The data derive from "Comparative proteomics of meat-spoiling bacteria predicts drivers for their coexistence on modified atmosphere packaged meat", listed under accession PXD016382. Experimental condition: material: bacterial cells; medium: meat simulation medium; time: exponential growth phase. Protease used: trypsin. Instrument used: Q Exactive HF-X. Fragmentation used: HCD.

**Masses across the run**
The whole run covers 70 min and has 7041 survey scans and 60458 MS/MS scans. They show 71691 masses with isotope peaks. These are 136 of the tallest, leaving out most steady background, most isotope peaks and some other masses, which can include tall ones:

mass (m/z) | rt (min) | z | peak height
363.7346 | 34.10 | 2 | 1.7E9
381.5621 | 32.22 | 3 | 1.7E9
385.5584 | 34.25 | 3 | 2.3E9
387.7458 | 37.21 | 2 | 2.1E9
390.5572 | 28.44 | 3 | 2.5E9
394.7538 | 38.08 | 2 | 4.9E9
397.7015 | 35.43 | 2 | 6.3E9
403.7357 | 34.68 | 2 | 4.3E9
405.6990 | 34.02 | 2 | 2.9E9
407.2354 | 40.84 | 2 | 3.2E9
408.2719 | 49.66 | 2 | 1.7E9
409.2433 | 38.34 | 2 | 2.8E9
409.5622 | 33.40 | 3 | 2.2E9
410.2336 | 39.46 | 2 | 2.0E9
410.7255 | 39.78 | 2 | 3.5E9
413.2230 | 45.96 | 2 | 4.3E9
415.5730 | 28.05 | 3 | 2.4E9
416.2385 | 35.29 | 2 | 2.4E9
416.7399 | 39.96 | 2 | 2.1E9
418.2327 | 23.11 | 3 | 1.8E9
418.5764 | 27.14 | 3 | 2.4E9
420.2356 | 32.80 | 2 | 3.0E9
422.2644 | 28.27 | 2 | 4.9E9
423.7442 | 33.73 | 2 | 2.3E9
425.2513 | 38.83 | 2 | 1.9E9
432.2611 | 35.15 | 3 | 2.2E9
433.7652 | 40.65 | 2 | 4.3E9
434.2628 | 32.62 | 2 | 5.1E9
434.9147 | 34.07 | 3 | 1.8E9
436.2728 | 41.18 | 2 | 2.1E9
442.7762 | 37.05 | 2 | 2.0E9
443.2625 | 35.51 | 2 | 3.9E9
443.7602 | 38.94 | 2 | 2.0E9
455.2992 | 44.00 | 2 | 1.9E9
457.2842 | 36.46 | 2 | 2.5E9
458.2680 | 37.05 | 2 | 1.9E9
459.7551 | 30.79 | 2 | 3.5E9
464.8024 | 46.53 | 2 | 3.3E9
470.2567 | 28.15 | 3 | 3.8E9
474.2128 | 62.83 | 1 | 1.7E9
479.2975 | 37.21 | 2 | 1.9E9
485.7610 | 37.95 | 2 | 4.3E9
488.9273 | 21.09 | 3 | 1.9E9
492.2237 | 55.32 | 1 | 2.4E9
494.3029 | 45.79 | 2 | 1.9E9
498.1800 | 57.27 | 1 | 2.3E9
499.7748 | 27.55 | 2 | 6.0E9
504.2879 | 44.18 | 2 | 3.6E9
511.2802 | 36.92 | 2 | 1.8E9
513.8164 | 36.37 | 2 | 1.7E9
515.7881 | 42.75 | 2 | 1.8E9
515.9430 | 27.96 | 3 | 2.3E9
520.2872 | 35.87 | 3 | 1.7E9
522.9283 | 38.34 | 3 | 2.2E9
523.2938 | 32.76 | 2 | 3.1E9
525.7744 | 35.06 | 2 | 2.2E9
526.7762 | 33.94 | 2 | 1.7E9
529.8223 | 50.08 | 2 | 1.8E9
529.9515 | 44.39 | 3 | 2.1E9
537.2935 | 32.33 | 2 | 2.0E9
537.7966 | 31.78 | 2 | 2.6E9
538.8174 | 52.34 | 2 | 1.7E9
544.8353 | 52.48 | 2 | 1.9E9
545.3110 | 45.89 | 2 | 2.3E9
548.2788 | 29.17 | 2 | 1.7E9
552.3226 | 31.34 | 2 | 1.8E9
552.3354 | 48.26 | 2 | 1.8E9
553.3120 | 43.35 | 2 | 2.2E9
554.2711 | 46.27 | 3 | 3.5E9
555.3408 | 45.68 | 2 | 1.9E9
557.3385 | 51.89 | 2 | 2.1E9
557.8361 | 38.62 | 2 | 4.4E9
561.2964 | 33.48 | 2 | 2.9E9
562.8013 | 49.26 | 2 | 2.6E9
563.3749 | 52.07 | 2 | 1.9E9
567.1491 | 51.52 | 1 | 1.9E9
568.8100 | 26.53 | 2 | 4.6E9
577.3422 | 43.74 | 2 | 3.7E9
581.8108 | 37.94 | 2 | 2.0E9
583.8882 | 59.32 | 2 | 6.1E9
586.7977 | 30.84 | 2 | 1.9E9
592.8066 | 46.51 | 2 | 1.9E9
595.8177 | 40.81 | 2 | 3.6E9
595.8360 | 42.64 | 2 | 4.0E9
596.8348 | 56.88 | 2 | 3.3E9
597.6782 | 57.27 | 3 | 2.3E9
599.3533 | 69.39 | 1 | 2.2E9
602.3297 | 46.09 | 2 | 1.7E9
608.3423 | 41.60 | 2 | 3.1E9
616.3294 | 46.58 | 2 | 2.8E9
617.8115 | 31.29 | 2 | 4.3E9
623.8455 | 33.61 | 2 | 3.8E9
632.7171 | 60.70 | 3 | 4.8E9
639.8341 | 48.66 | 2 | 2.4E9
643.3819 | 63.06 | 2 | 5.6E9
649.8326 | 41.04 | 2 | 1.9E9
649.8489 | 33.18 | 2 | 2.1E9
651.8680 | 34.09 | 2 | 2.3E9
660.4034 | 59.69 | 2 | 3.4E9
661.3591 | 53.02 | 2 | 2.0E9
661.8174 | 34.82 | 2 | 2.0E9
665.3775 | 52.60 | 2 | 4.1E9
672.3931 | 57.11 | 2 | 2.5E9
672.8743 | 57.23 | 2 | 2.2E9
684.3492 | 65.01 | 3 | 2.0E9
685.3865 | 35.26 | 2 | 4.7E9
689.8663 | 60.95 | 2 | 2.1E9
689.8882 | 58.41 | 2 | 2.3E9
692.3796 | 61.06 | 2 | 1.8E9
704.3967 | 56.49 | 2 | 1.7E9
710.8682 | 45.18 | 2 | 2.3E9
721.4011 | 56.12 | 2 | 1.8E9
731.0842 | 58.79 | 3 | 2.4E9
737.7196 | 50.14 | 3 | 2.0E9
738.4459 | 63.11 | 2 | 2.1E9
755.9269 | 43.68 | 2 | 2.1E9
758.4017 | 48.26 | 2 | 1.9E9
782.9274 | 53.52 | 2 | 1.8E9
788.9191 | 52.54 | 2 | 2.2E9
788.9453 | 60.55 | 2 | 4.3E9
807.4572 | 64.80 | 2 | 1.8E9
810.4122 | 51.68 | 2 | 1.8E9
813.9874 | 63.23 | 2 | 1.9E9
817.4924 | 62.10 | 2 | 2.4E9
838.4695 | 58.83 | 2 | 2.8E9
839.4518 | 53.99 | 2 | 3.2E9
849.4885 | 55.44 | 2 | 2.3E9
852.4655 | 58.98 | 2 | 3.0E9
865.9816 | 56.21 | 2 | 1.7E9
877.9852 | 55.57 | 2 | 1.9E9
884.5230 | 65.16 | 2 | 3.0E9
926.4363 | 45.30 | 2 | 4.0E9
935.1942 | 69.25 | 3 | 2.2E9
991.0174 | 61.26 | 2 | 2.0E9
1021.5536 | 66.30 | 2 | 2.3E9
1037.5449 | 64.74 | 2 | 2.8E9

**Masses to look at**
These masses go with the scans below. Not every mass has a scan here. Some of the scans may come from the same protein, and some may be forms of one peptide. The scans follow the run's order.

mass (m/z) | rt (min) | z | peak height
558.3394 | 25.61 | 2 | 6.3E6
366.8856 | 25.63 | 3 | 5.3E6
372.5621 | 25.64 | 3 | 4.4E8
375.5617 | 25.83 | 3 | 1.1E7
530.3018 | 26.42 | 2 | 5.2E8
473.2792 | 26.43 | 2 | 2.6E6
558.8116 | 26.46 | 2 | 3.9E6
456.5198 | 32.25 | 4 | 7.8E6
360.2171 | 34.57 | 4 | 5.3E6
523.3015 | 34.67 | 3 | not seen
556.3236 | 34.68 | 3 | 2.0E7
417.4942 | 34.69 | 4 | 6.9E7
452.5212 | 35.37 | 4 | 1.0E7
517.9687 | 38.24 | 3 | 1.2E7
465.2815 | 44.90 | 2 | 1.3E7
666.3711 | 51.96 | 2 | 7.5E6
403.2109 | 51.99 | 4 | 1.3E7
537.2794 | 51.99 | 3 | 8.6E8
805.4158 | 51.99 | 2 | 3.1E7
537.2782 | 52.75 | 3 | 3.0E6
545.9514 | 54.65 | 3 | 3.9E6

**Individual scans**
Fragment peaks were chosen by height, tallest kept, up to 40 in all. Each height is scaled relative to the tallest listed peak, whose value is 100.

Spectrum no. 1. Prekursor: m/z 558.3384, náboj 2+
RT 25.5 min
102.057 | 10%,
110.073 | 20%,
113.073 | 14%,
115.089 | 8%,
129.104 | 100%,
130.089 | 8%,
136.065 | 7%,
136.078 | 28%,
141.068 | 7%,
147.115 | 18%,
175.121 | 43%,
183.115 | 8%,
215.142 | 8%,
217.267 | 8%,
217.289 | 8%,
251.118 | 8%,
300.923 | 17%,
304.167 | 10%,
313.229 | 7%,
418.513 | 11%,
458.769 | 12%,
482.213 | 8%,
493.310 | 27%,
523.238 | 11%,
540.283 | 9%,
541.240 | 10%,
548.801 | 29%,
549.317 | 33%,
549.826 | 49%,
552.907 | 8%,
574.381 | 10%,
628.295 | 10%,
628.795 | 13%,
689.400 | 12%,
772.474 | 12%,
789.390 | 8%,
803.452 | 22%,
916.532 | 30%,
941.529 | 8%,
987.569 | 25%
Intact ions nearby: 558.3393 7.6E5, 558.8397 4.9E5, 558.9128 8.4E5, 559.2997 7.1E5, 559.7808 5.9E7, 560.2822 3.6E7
Candidate: KALNDLTGKR
Chance of being right: 99%
Source protein: Small ribosomal subunit protein uS3 (rpsC, A0A1D2KUI7)
Peak annotations:
ion	m/z
y1	175.121
b2-NH3	183.115
b3	313.229
y8++	458.769
prec-NH3++	549.826
y5	574.381
y6	689.400
y7	803.452
y8	916.532
y9	987.569

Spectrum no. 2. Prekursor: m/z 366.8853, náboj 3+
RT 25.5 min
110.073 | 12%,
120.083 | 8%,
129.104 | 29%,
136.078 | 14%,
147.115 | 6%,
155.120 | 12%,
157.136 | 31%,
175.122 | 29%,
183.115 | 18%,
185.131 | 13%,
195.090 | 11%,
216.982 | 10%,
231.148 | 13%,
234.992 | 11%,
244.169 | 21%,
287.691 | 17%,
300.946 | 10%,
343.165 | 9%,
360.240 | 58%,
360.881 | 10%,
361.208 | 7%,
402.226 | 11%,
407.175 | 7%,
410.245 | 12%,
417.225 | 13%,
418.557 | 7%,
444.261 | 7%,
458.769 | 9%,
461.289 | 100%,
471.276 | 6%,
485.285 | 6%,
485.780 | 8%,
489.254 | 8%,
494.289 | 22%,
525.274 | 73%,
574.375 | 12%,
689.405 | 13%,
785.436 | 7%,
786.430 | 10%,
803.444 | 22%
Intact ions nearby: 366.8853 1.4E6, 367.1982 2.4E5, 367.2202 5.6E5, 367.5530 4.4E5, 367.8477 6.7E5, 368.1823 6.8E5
Candidate: unassigned

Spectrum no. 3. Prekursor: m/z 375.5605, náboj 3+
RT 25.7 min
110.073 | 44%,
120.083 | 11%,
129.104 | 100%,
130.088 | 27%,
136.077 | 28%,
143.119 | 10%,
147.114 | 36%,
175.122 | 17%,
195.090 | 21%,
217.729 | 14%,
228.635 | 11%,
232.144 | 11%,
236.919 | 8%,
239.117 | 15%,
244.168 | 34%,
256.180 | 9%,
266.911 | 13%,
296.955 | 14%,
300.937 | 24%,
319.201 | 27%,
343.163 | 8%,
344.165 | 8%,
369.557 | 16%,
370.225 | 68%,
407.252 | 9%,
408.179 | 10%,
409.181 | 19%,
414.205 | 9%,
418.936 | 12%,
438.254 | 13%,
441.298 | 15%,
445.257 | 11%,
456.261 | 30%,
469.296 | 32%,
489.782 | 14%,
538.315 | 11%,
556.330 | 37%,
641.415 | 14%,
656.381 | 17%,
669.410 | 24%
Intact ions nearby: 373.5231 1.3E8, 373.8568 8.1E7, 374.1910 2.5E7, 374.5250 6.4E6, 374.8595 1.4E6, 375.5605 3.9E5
Candidate: RVNVSIHTAK
Chance of being right: 99%
Source protein: Small ribosomal subunit protein uS3 (rpsC, A0A1D2KUI7)
Peak annotations:
ion	m/z
imm(H)	110.073
y1-H2O	129.104
y1-NH3	130.088
y1	147.114
y4++	228.635
internal HT	239.117
b2	256.180
y3	319.201
prec-H2O+++	369.557
b3	370.225
y4-H2O	438.254
a4	441.298
b8-H2O++	445.257
y4	456.261
b4	469.296
b9++	489.782
b5-H2O	538.315
b5	556.330
a6	641.415
y6	656.381
b6	669.410

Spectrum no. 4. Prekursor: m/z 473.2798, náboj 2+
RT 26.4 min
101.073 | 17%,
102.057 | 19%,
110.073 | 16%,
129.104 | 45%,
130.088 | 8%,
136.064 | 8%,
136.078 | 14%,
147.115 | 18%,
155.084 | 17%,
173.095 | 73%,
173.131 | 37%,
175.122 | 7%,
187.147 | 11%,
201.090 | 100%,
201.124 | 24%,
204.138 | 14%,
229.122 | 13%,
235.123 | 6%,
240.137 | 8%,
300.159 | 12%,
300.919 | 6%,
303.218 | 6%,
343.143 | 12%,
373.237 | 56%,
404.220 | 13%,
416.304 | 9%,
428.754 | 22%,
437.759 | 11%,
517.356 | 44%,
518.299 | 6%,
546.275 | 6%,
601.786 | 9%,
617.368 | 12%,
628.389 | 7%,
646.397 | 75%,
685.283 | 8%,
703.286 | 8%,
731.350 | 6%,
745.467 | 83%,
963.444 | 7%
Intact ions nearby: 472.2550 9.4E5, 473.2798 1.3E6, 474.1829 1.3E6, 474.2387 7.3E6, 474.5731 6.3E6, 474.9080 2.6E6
Candidate: AEVETLRK
Chance of being right: 99%
Source protein: Small ribosomal subunit protein uS3 (rpsC, A0A1D2KUI7)
Peak annotations:
ion	m/z
imm(E)	102.057
y1-H2O	129.104
y1-NH3	130.088
y1	147.115
a2	173.095
b2	201.090
internal EV	229.122
b3	300.159
y2	303.218
y6++	373.237
y3	416.304
y7-H2O++	428.754
y7++	437.759
y4	517.356
y5-H2O	628.389
y5	646.397
y6	745.467

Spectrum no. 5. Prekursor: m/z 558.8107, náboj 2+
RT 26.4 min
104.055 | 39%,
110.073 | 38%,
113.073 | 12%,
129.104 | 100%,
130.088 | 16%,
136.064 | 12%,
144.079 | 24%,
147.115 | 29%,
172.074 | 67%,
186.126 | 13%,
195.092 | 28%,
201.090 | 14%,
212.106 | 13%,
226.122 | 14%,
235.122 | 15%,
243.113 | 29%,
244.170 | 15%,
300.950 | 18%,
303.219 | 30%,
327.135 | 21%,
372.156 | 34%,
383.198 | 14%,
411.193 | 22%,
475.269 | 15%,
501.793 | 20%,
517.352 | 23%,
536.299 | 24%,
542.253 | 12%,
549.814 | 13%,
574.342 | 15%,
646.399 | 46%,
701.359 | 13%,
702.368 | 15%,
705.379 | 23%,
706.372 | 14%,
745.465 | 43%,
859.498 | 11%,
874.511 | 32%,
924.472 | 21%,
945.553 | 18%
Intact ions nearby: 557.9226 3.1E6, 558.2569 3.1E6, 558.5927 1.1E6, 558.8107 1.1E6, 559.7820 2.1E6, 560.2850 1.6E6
Compared with scan 4, the neutral mass is about 171.06 Da heavier. The two peak together, so the shorter may have broken off the longer in the ion source. Shared peaks include that scan's y1, y2, y4, y5 and y6. Shifted by that mass: scan 4's b2 to 372.156 (b4 here).
Candidate: [Carbamidomethyl]-GGAEVETLRK
Chance of being right: 70%
Source protein: Small ribosomal subunit protein uS3 (rpsC, A0A1D2KUI7), if the peptide is right
Peak annotations:
ion	m/z
y1-H2O	129.104
y1-NH3	130.088
a2	144.079
y1	147.115
b2	172.074
internal AE	201.090
b3	243.113
y2	303.219
b4	372.156
y9++	501.793
y4	517.352
y5	646.399
y6	745.465
y7	874.511
y8	945.553

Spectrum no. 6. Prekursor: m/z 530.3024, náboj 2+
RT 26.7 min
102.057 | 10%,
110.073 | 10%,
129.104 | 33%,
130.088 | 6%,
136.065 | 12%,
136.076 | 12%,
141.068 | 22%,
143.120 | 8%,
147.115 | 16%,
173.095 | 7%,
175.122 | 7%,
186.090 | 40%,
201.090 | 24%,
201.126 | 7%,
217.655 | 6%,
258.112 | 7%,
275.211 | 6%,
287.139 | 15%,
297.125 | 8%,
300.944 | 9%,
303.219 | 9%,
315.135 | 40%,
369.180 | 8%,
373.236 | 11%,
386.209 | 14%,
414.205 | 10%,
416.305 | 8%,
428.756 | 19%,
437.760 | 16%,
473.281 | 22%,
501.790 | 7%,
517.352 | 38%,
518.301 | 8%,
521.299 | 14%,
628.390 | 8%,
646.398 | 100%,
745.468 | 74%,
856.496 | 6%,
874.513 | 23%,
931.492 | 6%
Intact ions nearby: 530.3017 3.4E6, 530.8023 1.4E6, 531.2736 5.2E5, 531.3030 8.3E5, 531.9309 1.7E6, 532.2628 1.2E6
Relative to scan 4, the neutral mass is about 114.05 Da heavier. The two peak together, so the shorter may have broken off the longer in the ion source. Shared peaks include that scan's y1, y2, y3, y4, y5, y6, y6++ and y7++. Moved by the same mass: that scan's b2 to 315.135 (b4 here), b3 to 414.205 (b5 here).
Candidate: GGAEVETLRK
Chance of being right: 99%
Source protein: Small ribosomal subunit protein uS3 (rpsC, A0A1D2KUI7)
Peak annotations:
ion	m/z
imm(E)	102.057
y1-H2O	129.104
y1-NH3	130.088
y1	147.115
internal AE-CO	173.095
b3	186.090
internal AE	201.090
internal GAE	258.112
a4	287.139
b4-H2O	297.125
y2	303.219
b4	315.135
y6++	373.236
a5	386.209
b5	414.205
y3	416.305
y7-H2O++	428.756
y7++	437.760
y8++	473.281
y9++	501.790
y4	517.352
prec-H2O++	521.299
y5-H2O	628.390
y5	646.398
y6	745.468
y7-H2O	856.496
y7	874.513

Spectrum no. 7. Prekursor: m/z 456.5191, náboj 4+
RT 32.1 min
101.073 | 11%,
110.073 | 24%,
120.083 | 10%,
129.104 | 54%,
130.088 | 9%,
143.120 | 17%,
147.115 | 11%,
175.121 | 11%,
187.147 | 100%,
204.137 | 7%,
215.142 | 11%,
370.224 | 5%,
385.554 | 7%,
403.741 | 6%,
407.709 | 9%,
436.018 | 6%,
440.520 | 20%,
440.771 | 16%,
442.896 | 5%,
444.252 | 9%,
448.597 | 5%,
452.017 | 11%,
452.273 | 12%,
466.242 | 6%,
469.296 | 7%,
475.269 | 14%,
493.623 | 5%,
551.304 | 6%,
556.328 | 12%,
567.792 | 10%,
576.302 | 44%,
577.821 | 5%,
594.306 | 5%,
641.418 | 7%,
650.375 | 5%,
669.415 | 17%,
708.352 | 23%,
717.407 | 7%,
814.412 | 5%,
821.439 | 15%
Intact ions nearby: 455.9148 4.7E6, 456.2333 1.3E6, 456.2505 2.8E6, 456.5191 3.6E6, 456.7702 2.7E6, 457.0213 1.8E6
Compared with scan 3, this peptide measures about 698.39 Da heavier. Recurring here: scan 3's b3, b4, b5, b6 and y1.
Candidate: RVNVSIHTAKPGM[Oxidation]VIGK
Chance of being right: 99%
Source protein: Small ribosomal subunit protein uS3 (rpsC, A0A1D2KUI7)
Peak annotations:
ion	m/z
imm(H)	110.073
b2-NH3++	120.083
y1-H2O	129.104
y1-NH3	130.088
y1	147.115
y2	204.137
b3	370.224
y11+++	385.554
b7++	403.741
prec-CH4SO++++	440.520
prec-CH4SO++++ M+1	440.771
prec-H2O++++	452.017
b4	469.296
b5	556.328
a6	641.418
b6	669.415
y7	717.407

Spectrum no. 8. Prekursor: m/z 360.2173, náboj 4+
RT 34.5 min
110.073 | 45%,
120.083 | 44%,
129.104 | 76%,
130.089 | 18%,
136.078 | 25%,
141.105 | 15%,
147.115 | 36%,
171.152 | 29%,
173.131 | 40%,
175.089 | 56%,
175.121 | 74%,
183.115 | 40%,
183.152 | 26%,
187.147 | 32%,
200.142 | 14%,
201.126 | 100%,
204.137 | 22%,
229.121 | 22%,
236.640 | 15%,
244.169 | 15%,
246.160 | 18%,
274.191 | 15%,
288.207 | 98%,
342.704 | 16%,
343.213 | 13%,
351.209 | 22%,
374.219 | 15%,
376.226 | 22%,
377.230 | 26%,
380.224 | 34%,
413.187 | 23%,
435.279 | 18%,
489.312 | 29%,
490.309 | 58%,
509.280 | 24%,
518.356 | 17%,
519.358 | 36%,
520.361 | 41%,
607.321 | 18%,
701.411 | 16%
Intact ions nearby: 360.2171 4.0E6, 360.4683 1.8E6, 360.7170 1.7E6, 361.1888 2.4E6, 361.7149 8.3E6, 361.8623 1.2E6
Candidate: VSIHTAKPGMVIGK
Chance of being right: 80%
Source protein: Small ribosomal subunit protein uS3 (rpsC, A0A1D2KUI7), if the peptide is right
Peak annotations:
ion	m/z
imm(H)	110.073
y1-H2O	129.104
y1-NH3	130.089
y1	147.115
y2	204.137
y7++	351.209
y11+++	380.224
y7	701.411

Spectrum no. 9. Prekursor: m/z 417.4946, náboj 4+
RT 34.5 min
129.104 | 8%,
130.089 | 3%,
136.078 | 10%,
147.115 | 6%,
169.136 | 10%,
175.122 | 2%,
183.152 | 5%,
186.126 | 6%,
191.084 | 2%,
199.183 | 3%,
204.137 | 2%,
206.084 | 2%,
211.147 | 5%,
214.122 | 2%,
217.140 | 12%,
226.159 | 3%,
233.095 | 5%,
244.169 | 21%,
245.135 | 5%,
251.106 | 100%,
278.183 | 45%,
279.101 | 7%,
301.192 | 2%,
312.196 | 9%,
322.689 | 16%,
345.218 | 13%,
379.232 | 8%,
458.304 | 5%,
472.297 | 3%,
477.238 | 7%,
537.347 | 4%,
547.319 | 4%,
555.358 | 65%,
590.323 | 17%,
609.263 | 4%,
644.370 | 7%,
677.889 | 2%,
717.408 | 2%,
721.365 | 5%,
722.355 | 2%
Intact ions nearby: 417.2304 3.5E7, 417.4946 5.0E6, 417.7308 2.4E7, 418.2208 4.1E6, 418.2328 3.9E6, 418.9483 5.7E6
Relative to scan 7, the neutral mass is about 156.10 Da lighter. Recurring here: scan 7's y1, y2 and y7. Moved by the same mass: that scan's b3 to 214.122 (b2 here).
Candidate: VNVSIHTAKPGM[Oxidation]VIGK
Chance of being right: 90%
Source protein: Small ribosomal subunit protein uS3 (rpsC, A0A1D2KUI7)
Peak annotations:
ion	m/z
y1-H2O	129.104
y1-NH3	130.089
y1	147.115
a2	186.126
y2	204.137
b2	214.122
y13++	677.889
y7	717.408

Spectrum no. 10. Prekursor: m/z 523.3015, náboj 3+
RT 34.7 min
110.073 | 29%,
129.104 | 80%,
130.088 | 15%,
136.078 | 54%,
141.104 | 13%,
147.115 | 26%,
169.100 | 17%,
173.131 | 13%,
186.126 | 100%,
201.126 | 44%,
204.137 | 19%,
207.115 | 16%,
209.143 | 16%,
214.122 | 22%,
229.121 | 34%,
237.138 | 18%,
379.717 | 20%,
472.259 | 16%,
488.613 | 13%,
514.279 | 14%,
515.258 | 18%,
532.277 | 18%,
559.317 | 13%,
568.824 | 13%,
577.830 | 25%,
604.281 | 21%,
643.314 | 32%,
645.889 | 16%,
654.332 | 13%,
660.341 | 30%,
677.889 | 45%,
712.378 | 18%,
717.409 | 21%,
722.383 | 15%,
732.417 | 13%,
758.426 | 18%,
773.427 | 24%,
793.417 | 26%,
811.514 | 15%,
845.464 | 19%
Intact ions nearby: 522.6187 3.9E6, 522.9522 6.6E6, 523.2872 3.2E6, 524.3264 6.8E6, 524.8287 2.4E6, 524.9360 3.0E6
Against scan 9, this peptide measures about 99.07 Da lighter. Recurring here: that scan's y1, y2, y7 and y13++.
Candidate: NVSIHTAKPGM[Oxidation]VIGK
Chance of being right: 70%
Other candidates: NVSIHTAKP[Oxidation]GMVIGK [15%]
Localization is not certain.
Source protein: Small ribosomal subunit protein uS3 (rpsC, A0A1D2KUI7)
Peak annotations under the best match:
ion	m/z
imm(H)	110.073
y1-H2O	129.104
y1-NH3	130.088
y1	147.115
a2	186.126
y2	204.137
b2	214.122
internal PGM[Oxidation]VI	514.279
y11-H2O++	568.824
y11++	577.830
y13-CH4SO++	645.889
y13++	677.889
y7	717.409

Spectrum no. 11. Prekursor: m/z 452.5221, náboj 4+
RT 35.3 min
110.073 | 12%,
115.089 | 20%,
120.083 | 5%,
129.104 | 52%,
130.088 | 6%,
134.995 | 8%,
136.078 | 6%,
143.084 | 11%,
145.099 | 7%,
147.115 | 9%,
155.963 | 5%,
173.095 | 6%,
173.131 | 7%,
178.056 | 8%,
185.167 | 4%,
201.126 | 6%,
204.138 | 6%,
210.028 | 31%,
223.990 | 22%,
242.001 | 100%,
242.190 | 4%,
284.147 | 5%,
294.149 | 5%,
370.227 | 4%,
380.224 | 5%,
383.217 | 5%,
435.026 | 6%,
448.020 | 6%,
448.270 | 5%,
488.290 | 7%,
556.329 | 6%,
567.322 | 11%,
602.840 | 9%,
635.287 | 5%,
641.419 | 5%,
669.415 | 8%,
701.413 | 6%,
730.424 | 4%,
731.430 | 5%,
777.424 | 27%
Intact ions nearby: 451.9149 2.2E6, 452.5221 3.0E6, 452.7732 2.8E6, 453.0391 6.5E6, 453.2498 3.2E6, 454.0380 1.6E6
Against scan 7, this peptide measures about 15.99 Da lighter. Recurring here: that scan's b3, b5, b6, y1 and y2. Moved by the same mass, divided by the ion's charge: that scan's y7 to 701.413, y11+++ to 380.224.
Candidate: RVNVSIHTAKPGMVIGK
Chance of being right: 90%
Source protein: Small ribosomal subunit protein uS3 (rpsC, A0A1D2KUI7)
Peak annotations:
ion	m/z
imm(H)	110.073
b2-NH3++	120.083
y1-H2O	129.104
y1-NH3	130.088
y1	147.115
y2	204.138
b3	370.227
y11+++	380.224
prec-H2O++++	448.020
prec-NH3++++	448.270
b5	556.329
a6	641.419
b6	669.415
y7	701.413

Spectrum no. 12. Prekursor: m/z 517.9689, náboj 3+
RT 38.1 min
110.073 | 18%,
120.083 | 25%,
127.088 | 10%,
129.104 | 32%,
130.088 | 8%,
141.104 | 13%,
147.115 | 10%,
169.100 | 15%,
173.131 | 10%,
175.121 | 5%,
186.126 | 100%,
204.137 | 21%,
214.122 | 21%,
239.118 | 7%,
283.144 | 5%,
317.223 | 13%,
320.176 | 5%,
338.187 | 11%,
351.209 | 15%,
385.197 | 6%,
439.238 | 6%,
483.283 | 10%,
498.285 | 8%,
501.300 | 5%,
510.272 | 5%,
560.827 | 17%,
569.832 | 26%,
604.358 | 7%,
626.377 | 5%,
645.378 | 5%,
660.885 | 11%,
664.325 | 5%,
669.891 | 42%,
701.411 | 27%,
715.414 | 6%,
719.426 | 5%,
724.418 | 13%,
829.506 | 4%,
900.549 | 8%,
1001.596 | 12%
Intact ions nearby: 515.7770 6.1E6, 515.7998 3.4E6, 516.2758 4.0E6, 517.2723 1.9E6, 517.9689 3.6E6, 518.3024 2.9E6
Compared with scan 11, the neutral mass is about 255.17 Da lighter. The peaks in common include that scan's y1, y2 and y7.
Candidate: NVSIHTAKPGMVIGK
Chance of being right: 99%
Source protein: Small ribosomal subunit protein uS3 (rpsC, A0A1D2KUI7)
Peak annotations:
ion	m/z
imm(H)	110.073
y1-H2O	129.104
y1-NH3	130.088
y1	147.115
a2	186.126
y2	204.137
b2	214.122
internal HT	239.118
b3-H2O	283.144
y3	317.223
internal SIH-H2O	320.176
internal SIH	338.187
y7++	351.209
internal PGMV	385.197
internal SIHT	439.238
internal PGMVI	498.285
y10++	501.300
y11-H2O++	560.827
y11++	569.832
y6	604.358
y12++	626.377
y13-H2O++	660.885
y13++	669.891
y7	701.411
y14++	719.426
y8	829.506
y9	900.549
y10	1001.596

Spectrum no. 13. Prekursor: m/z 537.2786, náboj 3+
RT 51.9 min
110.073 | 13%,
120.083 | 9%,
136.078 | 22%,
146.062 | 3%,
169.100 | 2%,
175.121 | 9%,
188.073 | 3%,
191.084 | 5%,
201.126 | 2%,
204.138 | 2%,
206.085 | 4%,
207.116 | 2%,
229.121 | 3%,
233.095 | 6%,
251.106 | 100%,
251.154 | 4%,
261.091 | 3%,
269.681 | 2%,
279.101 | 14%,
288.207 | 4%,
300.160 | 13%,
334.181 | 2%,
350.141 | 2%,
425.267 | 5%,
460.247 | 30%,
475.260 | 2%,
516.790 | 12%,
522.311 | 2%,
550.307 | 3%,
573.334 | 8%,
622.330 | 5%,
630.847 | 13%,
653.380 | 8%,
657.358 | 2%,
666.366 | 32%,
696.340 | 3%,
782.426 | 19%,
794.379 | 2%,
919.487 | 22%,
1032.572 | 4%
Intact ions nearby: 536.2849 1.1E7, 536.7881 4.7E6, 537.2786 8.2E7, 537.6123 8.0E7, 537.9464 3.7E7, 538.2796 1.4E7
Candidate: DYADLLHEDLHIR
Chance of being right: 99%
Source protein: Small ribosomal subunit protein uS3 (rpsC, A0A1D2KUI7)
Peak annotations:
ion	m/z
imm(H)	110.073
imm(Y)	136.078
y1	175.121
internal DL-CO	201.126
internal DL	229.121
a2	251.106
internal LH	251.154
b2-H2O	261.091
y4++	269.681
b2	279.101
y2	288.207
internal ADL	300.160
b3	350.141
y3	425.267
y7++	460.247
y8++	516.790
y9++	573.334
y10-NH3++	622.330
y10++	630.847
y5	653.380
y11-H2O++	657.358
y11++	666.366
y6	782.426
y7	919.487
y8	1032.572

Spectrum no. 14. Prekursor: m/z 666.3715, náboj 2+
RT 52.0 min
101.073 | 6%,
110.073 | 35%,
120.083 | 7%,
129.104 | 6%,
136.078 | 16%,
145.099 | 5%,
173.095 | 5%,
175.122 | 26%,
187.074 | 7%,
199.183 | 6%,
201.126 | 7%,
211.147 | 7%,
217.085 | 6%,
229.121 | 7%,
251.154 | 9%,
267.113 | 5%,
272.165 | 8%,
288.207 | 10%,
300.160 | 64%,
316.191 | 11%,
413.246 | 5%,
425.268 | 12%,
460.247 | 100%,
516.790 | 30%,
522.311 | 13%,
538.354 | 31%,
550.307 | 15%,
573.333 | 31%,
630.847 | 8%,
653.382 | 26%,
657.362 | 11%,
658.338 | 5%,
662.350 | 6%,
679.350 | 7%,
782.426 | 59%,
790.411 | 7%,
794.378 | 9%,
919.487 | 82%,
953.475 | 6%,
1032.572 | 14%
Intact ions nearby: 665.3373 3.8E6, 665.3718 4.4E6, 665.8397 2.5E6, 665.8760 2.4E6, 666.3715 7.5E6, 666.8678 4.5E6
Against scan 13, this peptide measures about 278.09 Da lighter. The two peak together, so the shorter may have broken off the longer in the ion source. Recurring here: scan 13's y5, y6, y7, y7++, y8, y8++, y9++ and y10++.
Candidate: ADLLHEDLHIR
Chance of being right: 90%
Source protein: Small ribosomal subunit protein uS3 (rpsC, A0A1D2KUI7)
Peak annotations:
ion	m/z
imm(H)	110.073
y1	175.122
b2	187.074
internal DL-CO	201.126
internal DL	229.121
internal LH	251.154
internal HE	267.113
a3	272.165
y2	288.207
b3	300.160
b4	413.246
y3	425.268
y7++	460.247
y8++	516.790
a5	522.311
y4	538.354
b5	550.307
y9++	573.333
y10++	630.847
y5	653.382
prec-H2O++	657.362
b6	679.350
y6	782.426
b7	794.378
y7	919.487
y8	1032.572

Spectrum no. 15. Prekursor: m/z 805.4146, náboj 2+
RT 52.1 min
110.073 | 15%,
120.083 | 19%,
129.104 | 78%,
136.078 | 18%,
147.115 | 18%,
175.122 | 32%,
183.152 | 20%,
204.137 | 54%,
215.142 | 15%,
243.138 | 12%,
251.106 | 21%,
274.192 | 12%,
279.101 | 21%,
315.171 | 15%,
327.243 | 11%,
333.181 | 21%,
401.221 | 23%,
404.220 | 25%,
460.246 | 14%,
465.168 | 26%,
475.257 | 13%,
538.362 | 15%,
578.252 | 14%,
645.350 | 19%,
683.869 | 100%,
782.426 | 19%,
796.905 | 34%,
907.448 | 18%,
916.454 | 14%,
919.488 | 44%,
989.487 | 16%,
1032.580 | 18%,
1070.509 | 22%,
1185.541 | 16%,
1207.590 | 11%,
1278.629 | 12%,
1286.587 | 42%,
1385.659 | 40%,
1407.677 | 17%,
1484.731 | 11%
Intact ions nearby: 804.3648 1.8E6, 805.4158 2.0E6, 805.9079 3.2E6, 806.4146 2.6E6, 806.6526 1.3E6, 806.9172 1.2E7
The same neutral mass as scan 13, in a different charge state and at about the same time. Recurring here: scan 13's b2, y1, y6, y7, y7++ and y8.
Candidate: DYADLLHEDLHIR
Chance of being right: 99%
Source protein: Small ribosomal subunit protein uS3 (rpsC, A0A1D2KUI7)
Peak annotations:
ion	m/z
imm(H)	110.073
imm(Y)	136.078
y1	175.122
a2	251.106
b2	279.101
y7++	460.246
b4	465.168
b5	578.252
y6	782.426
prec-NH3++	796.905
y7	919.488
y8	1032.580
Likely interfering peptide: EDLREAFQFAAEGK [z=2] - y1 147.115, y2 204.137, y3 333.181, y4 404.220, y5 475.257, b8 989.487, b10 1207.590, b11 1278.629, b12 1407.677

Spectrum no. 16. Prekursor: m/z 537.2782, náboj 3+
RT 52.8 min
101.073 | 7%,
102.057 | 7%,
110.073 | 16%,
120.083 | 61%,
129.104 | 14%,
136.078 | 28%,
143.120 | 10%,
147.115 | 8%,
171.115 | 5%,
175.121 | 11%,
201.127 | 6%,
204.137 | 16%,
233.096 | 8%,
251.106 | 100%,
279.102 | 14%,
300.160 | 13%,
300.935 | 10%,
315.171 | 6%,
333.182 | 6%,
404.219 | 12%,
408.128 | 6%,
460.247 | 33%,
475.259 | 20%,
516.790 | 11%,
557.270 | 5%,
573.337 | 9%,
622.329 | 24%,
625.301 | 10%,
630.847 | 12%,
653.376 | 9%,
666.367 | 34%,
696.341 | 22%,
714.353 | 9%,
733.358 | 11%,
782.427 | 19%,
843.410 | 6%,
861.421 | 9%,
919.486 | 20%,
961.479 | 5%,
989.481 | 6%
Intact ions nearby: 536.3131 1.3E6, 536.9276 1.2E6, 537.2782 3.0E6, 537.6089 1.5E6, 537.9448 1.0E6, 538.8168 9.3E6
Same precursor as scan 13. Recurring here: that scan's y5, y6, y7, y7++, y8++, y9++, y10++ and y11++.
Candidate: DYADLLHEDLHIR
Chance of being right: 99%
Source protein: Small ribosomal subunit protein uS3 (rpsC, A0A1D2KUI7)
Peak annotations:
ion	m/z
imm(E)	102.057
imm(H)	110.073
imm(Y)	136.078
y1	175.121
a2	251.106
b2	279.102
internal ADL	300.160
y7++	460.247
y8++	516.790
y9++	573.337
y10-NH3++	622.329
y10++	630.847
y5	653.376
y11++	666.367
y6	782.427
y7	919.486

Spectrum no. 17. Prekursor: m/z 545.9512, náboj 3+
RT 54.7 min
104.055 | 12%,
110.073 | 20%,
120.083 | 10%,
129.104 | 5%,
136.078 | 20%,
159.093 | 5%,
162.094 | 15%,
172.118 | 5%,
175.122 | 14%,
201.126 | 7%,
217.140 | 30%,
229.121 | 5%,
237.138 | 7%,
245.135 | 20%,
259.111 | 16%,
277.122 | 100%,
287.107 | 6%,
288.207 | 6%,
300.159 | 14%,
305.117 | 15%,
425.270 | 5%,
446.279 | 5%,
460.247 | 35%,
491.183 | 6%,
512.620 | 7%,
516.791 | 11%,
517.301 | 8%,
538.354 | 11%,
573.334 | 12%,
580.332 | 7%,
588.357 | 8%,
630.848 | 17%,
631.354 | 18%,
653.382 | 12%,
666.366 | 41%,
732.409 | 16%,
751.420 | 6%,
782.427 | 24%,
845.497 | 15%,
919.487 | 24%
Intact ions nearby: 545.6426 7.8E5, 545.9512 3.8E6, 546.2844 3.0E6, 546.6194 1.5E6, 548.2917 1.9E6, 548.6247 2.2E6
Compared with scan 15, this peptide measures about 26.02 Da heavier. Recurring here: that scan's y1, y6, y7 and y7++. Moved by the same mass: that scan's b2 to 305.117, b4 to 491.183.
Candidate: [Delta:H(2)C(2)]-DYADLLHEDLHIR
Chance of being right: 80%
Source protein: Small ribosomal subunit protein uS3 (rpsC, A0A1D2KUI7), if the peptide is right
Peak annotations:
ion	m/z
imm(H)	110.073
imm(Y)	136.078
y1	175.122
internal DL-CO	201.126
internal DL	229.121
a2	277.122
b2-H2O	287.107
y2	288.207
internal ADL	300.159
b2	305.117
y3	425.270
y7++	460.247
b4	491.183
y8++	516.791
y4	538.354
y9++	573.334
y10++	630.848
y10++ M+1	631.354
y5	653.382
y11++	666.366
y6	782.427
y7	919.487

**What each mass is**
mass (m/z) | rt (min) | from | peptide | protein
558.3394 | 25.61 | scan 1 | KALNDLTGKR | rpsC
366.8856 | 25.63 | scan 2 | not assigned | -
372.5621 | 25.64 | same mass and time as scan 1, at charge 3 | KALNDLTGKR | rpsC
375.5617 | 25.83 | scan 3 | RVNVSIHTAK | rpsC
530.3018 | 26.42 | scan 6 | GGAEVETLRK | rpsC
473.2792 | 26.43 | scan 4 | AEVETLRK | rpsC
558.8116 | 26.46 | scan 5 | [Carbamidomethyl]-GGAEVETLRK (uncertain) | rpsC, if the peptide is right
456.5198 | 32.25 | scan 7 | RVNVSIHTAKPGM[Oxidation]VIGK | rpsC
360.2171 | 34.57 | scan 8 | VSIHTAKPGMVIGK (uncertain) | rpsC, if the peptide is right
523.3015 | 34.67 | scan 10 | NVSIHTAKPGM[Oxidation]VIGK (site uncertain) | rpsC
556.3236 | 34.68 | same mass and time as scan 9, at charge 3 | VNVSIHTAKPGM[Oxidation]VIGK | rpsC
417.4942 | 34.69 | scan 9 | VNVSIHTAKPGM[Oxidation]VIGK | rpsC
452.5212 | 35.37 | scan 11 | RVNVSIHTAKPGMVIGK | rpsC
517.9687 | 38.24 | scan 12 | NVSIHTAKPGMVIGK | rpsC
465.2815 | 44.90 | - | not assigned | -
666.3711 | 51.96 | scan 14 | ADLLHEDLHIR | rpsC
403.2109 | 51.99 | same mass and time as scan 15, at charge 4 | DYADLLHEDLHIR | rpsC
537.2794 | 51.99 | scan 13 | DYADLLHEDLHIR | rpsC
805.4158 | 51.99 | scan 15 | DYADLLHEDLHIR | rpsC
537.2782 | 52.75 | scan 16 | DYADLLHEDLHIR | rpsC
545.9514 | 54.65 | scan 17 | [Delta:H(2)C(2)]-DYADLLHEDLHIR (uncertain) | rpsC, if the peptide is right

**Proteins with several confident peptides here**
- Scans 1, 3, 4, 6, 7, 9, 10, 11, 12, 13, 14, 15 and 16: 9 peptides of Small ribosomal subunit protein uS3 (rpsC, A0A1D2KUI7). These scans cover residues 27-39 and 62-97 of its 220 residues. Scans 5, 8 and 17 may belong here too.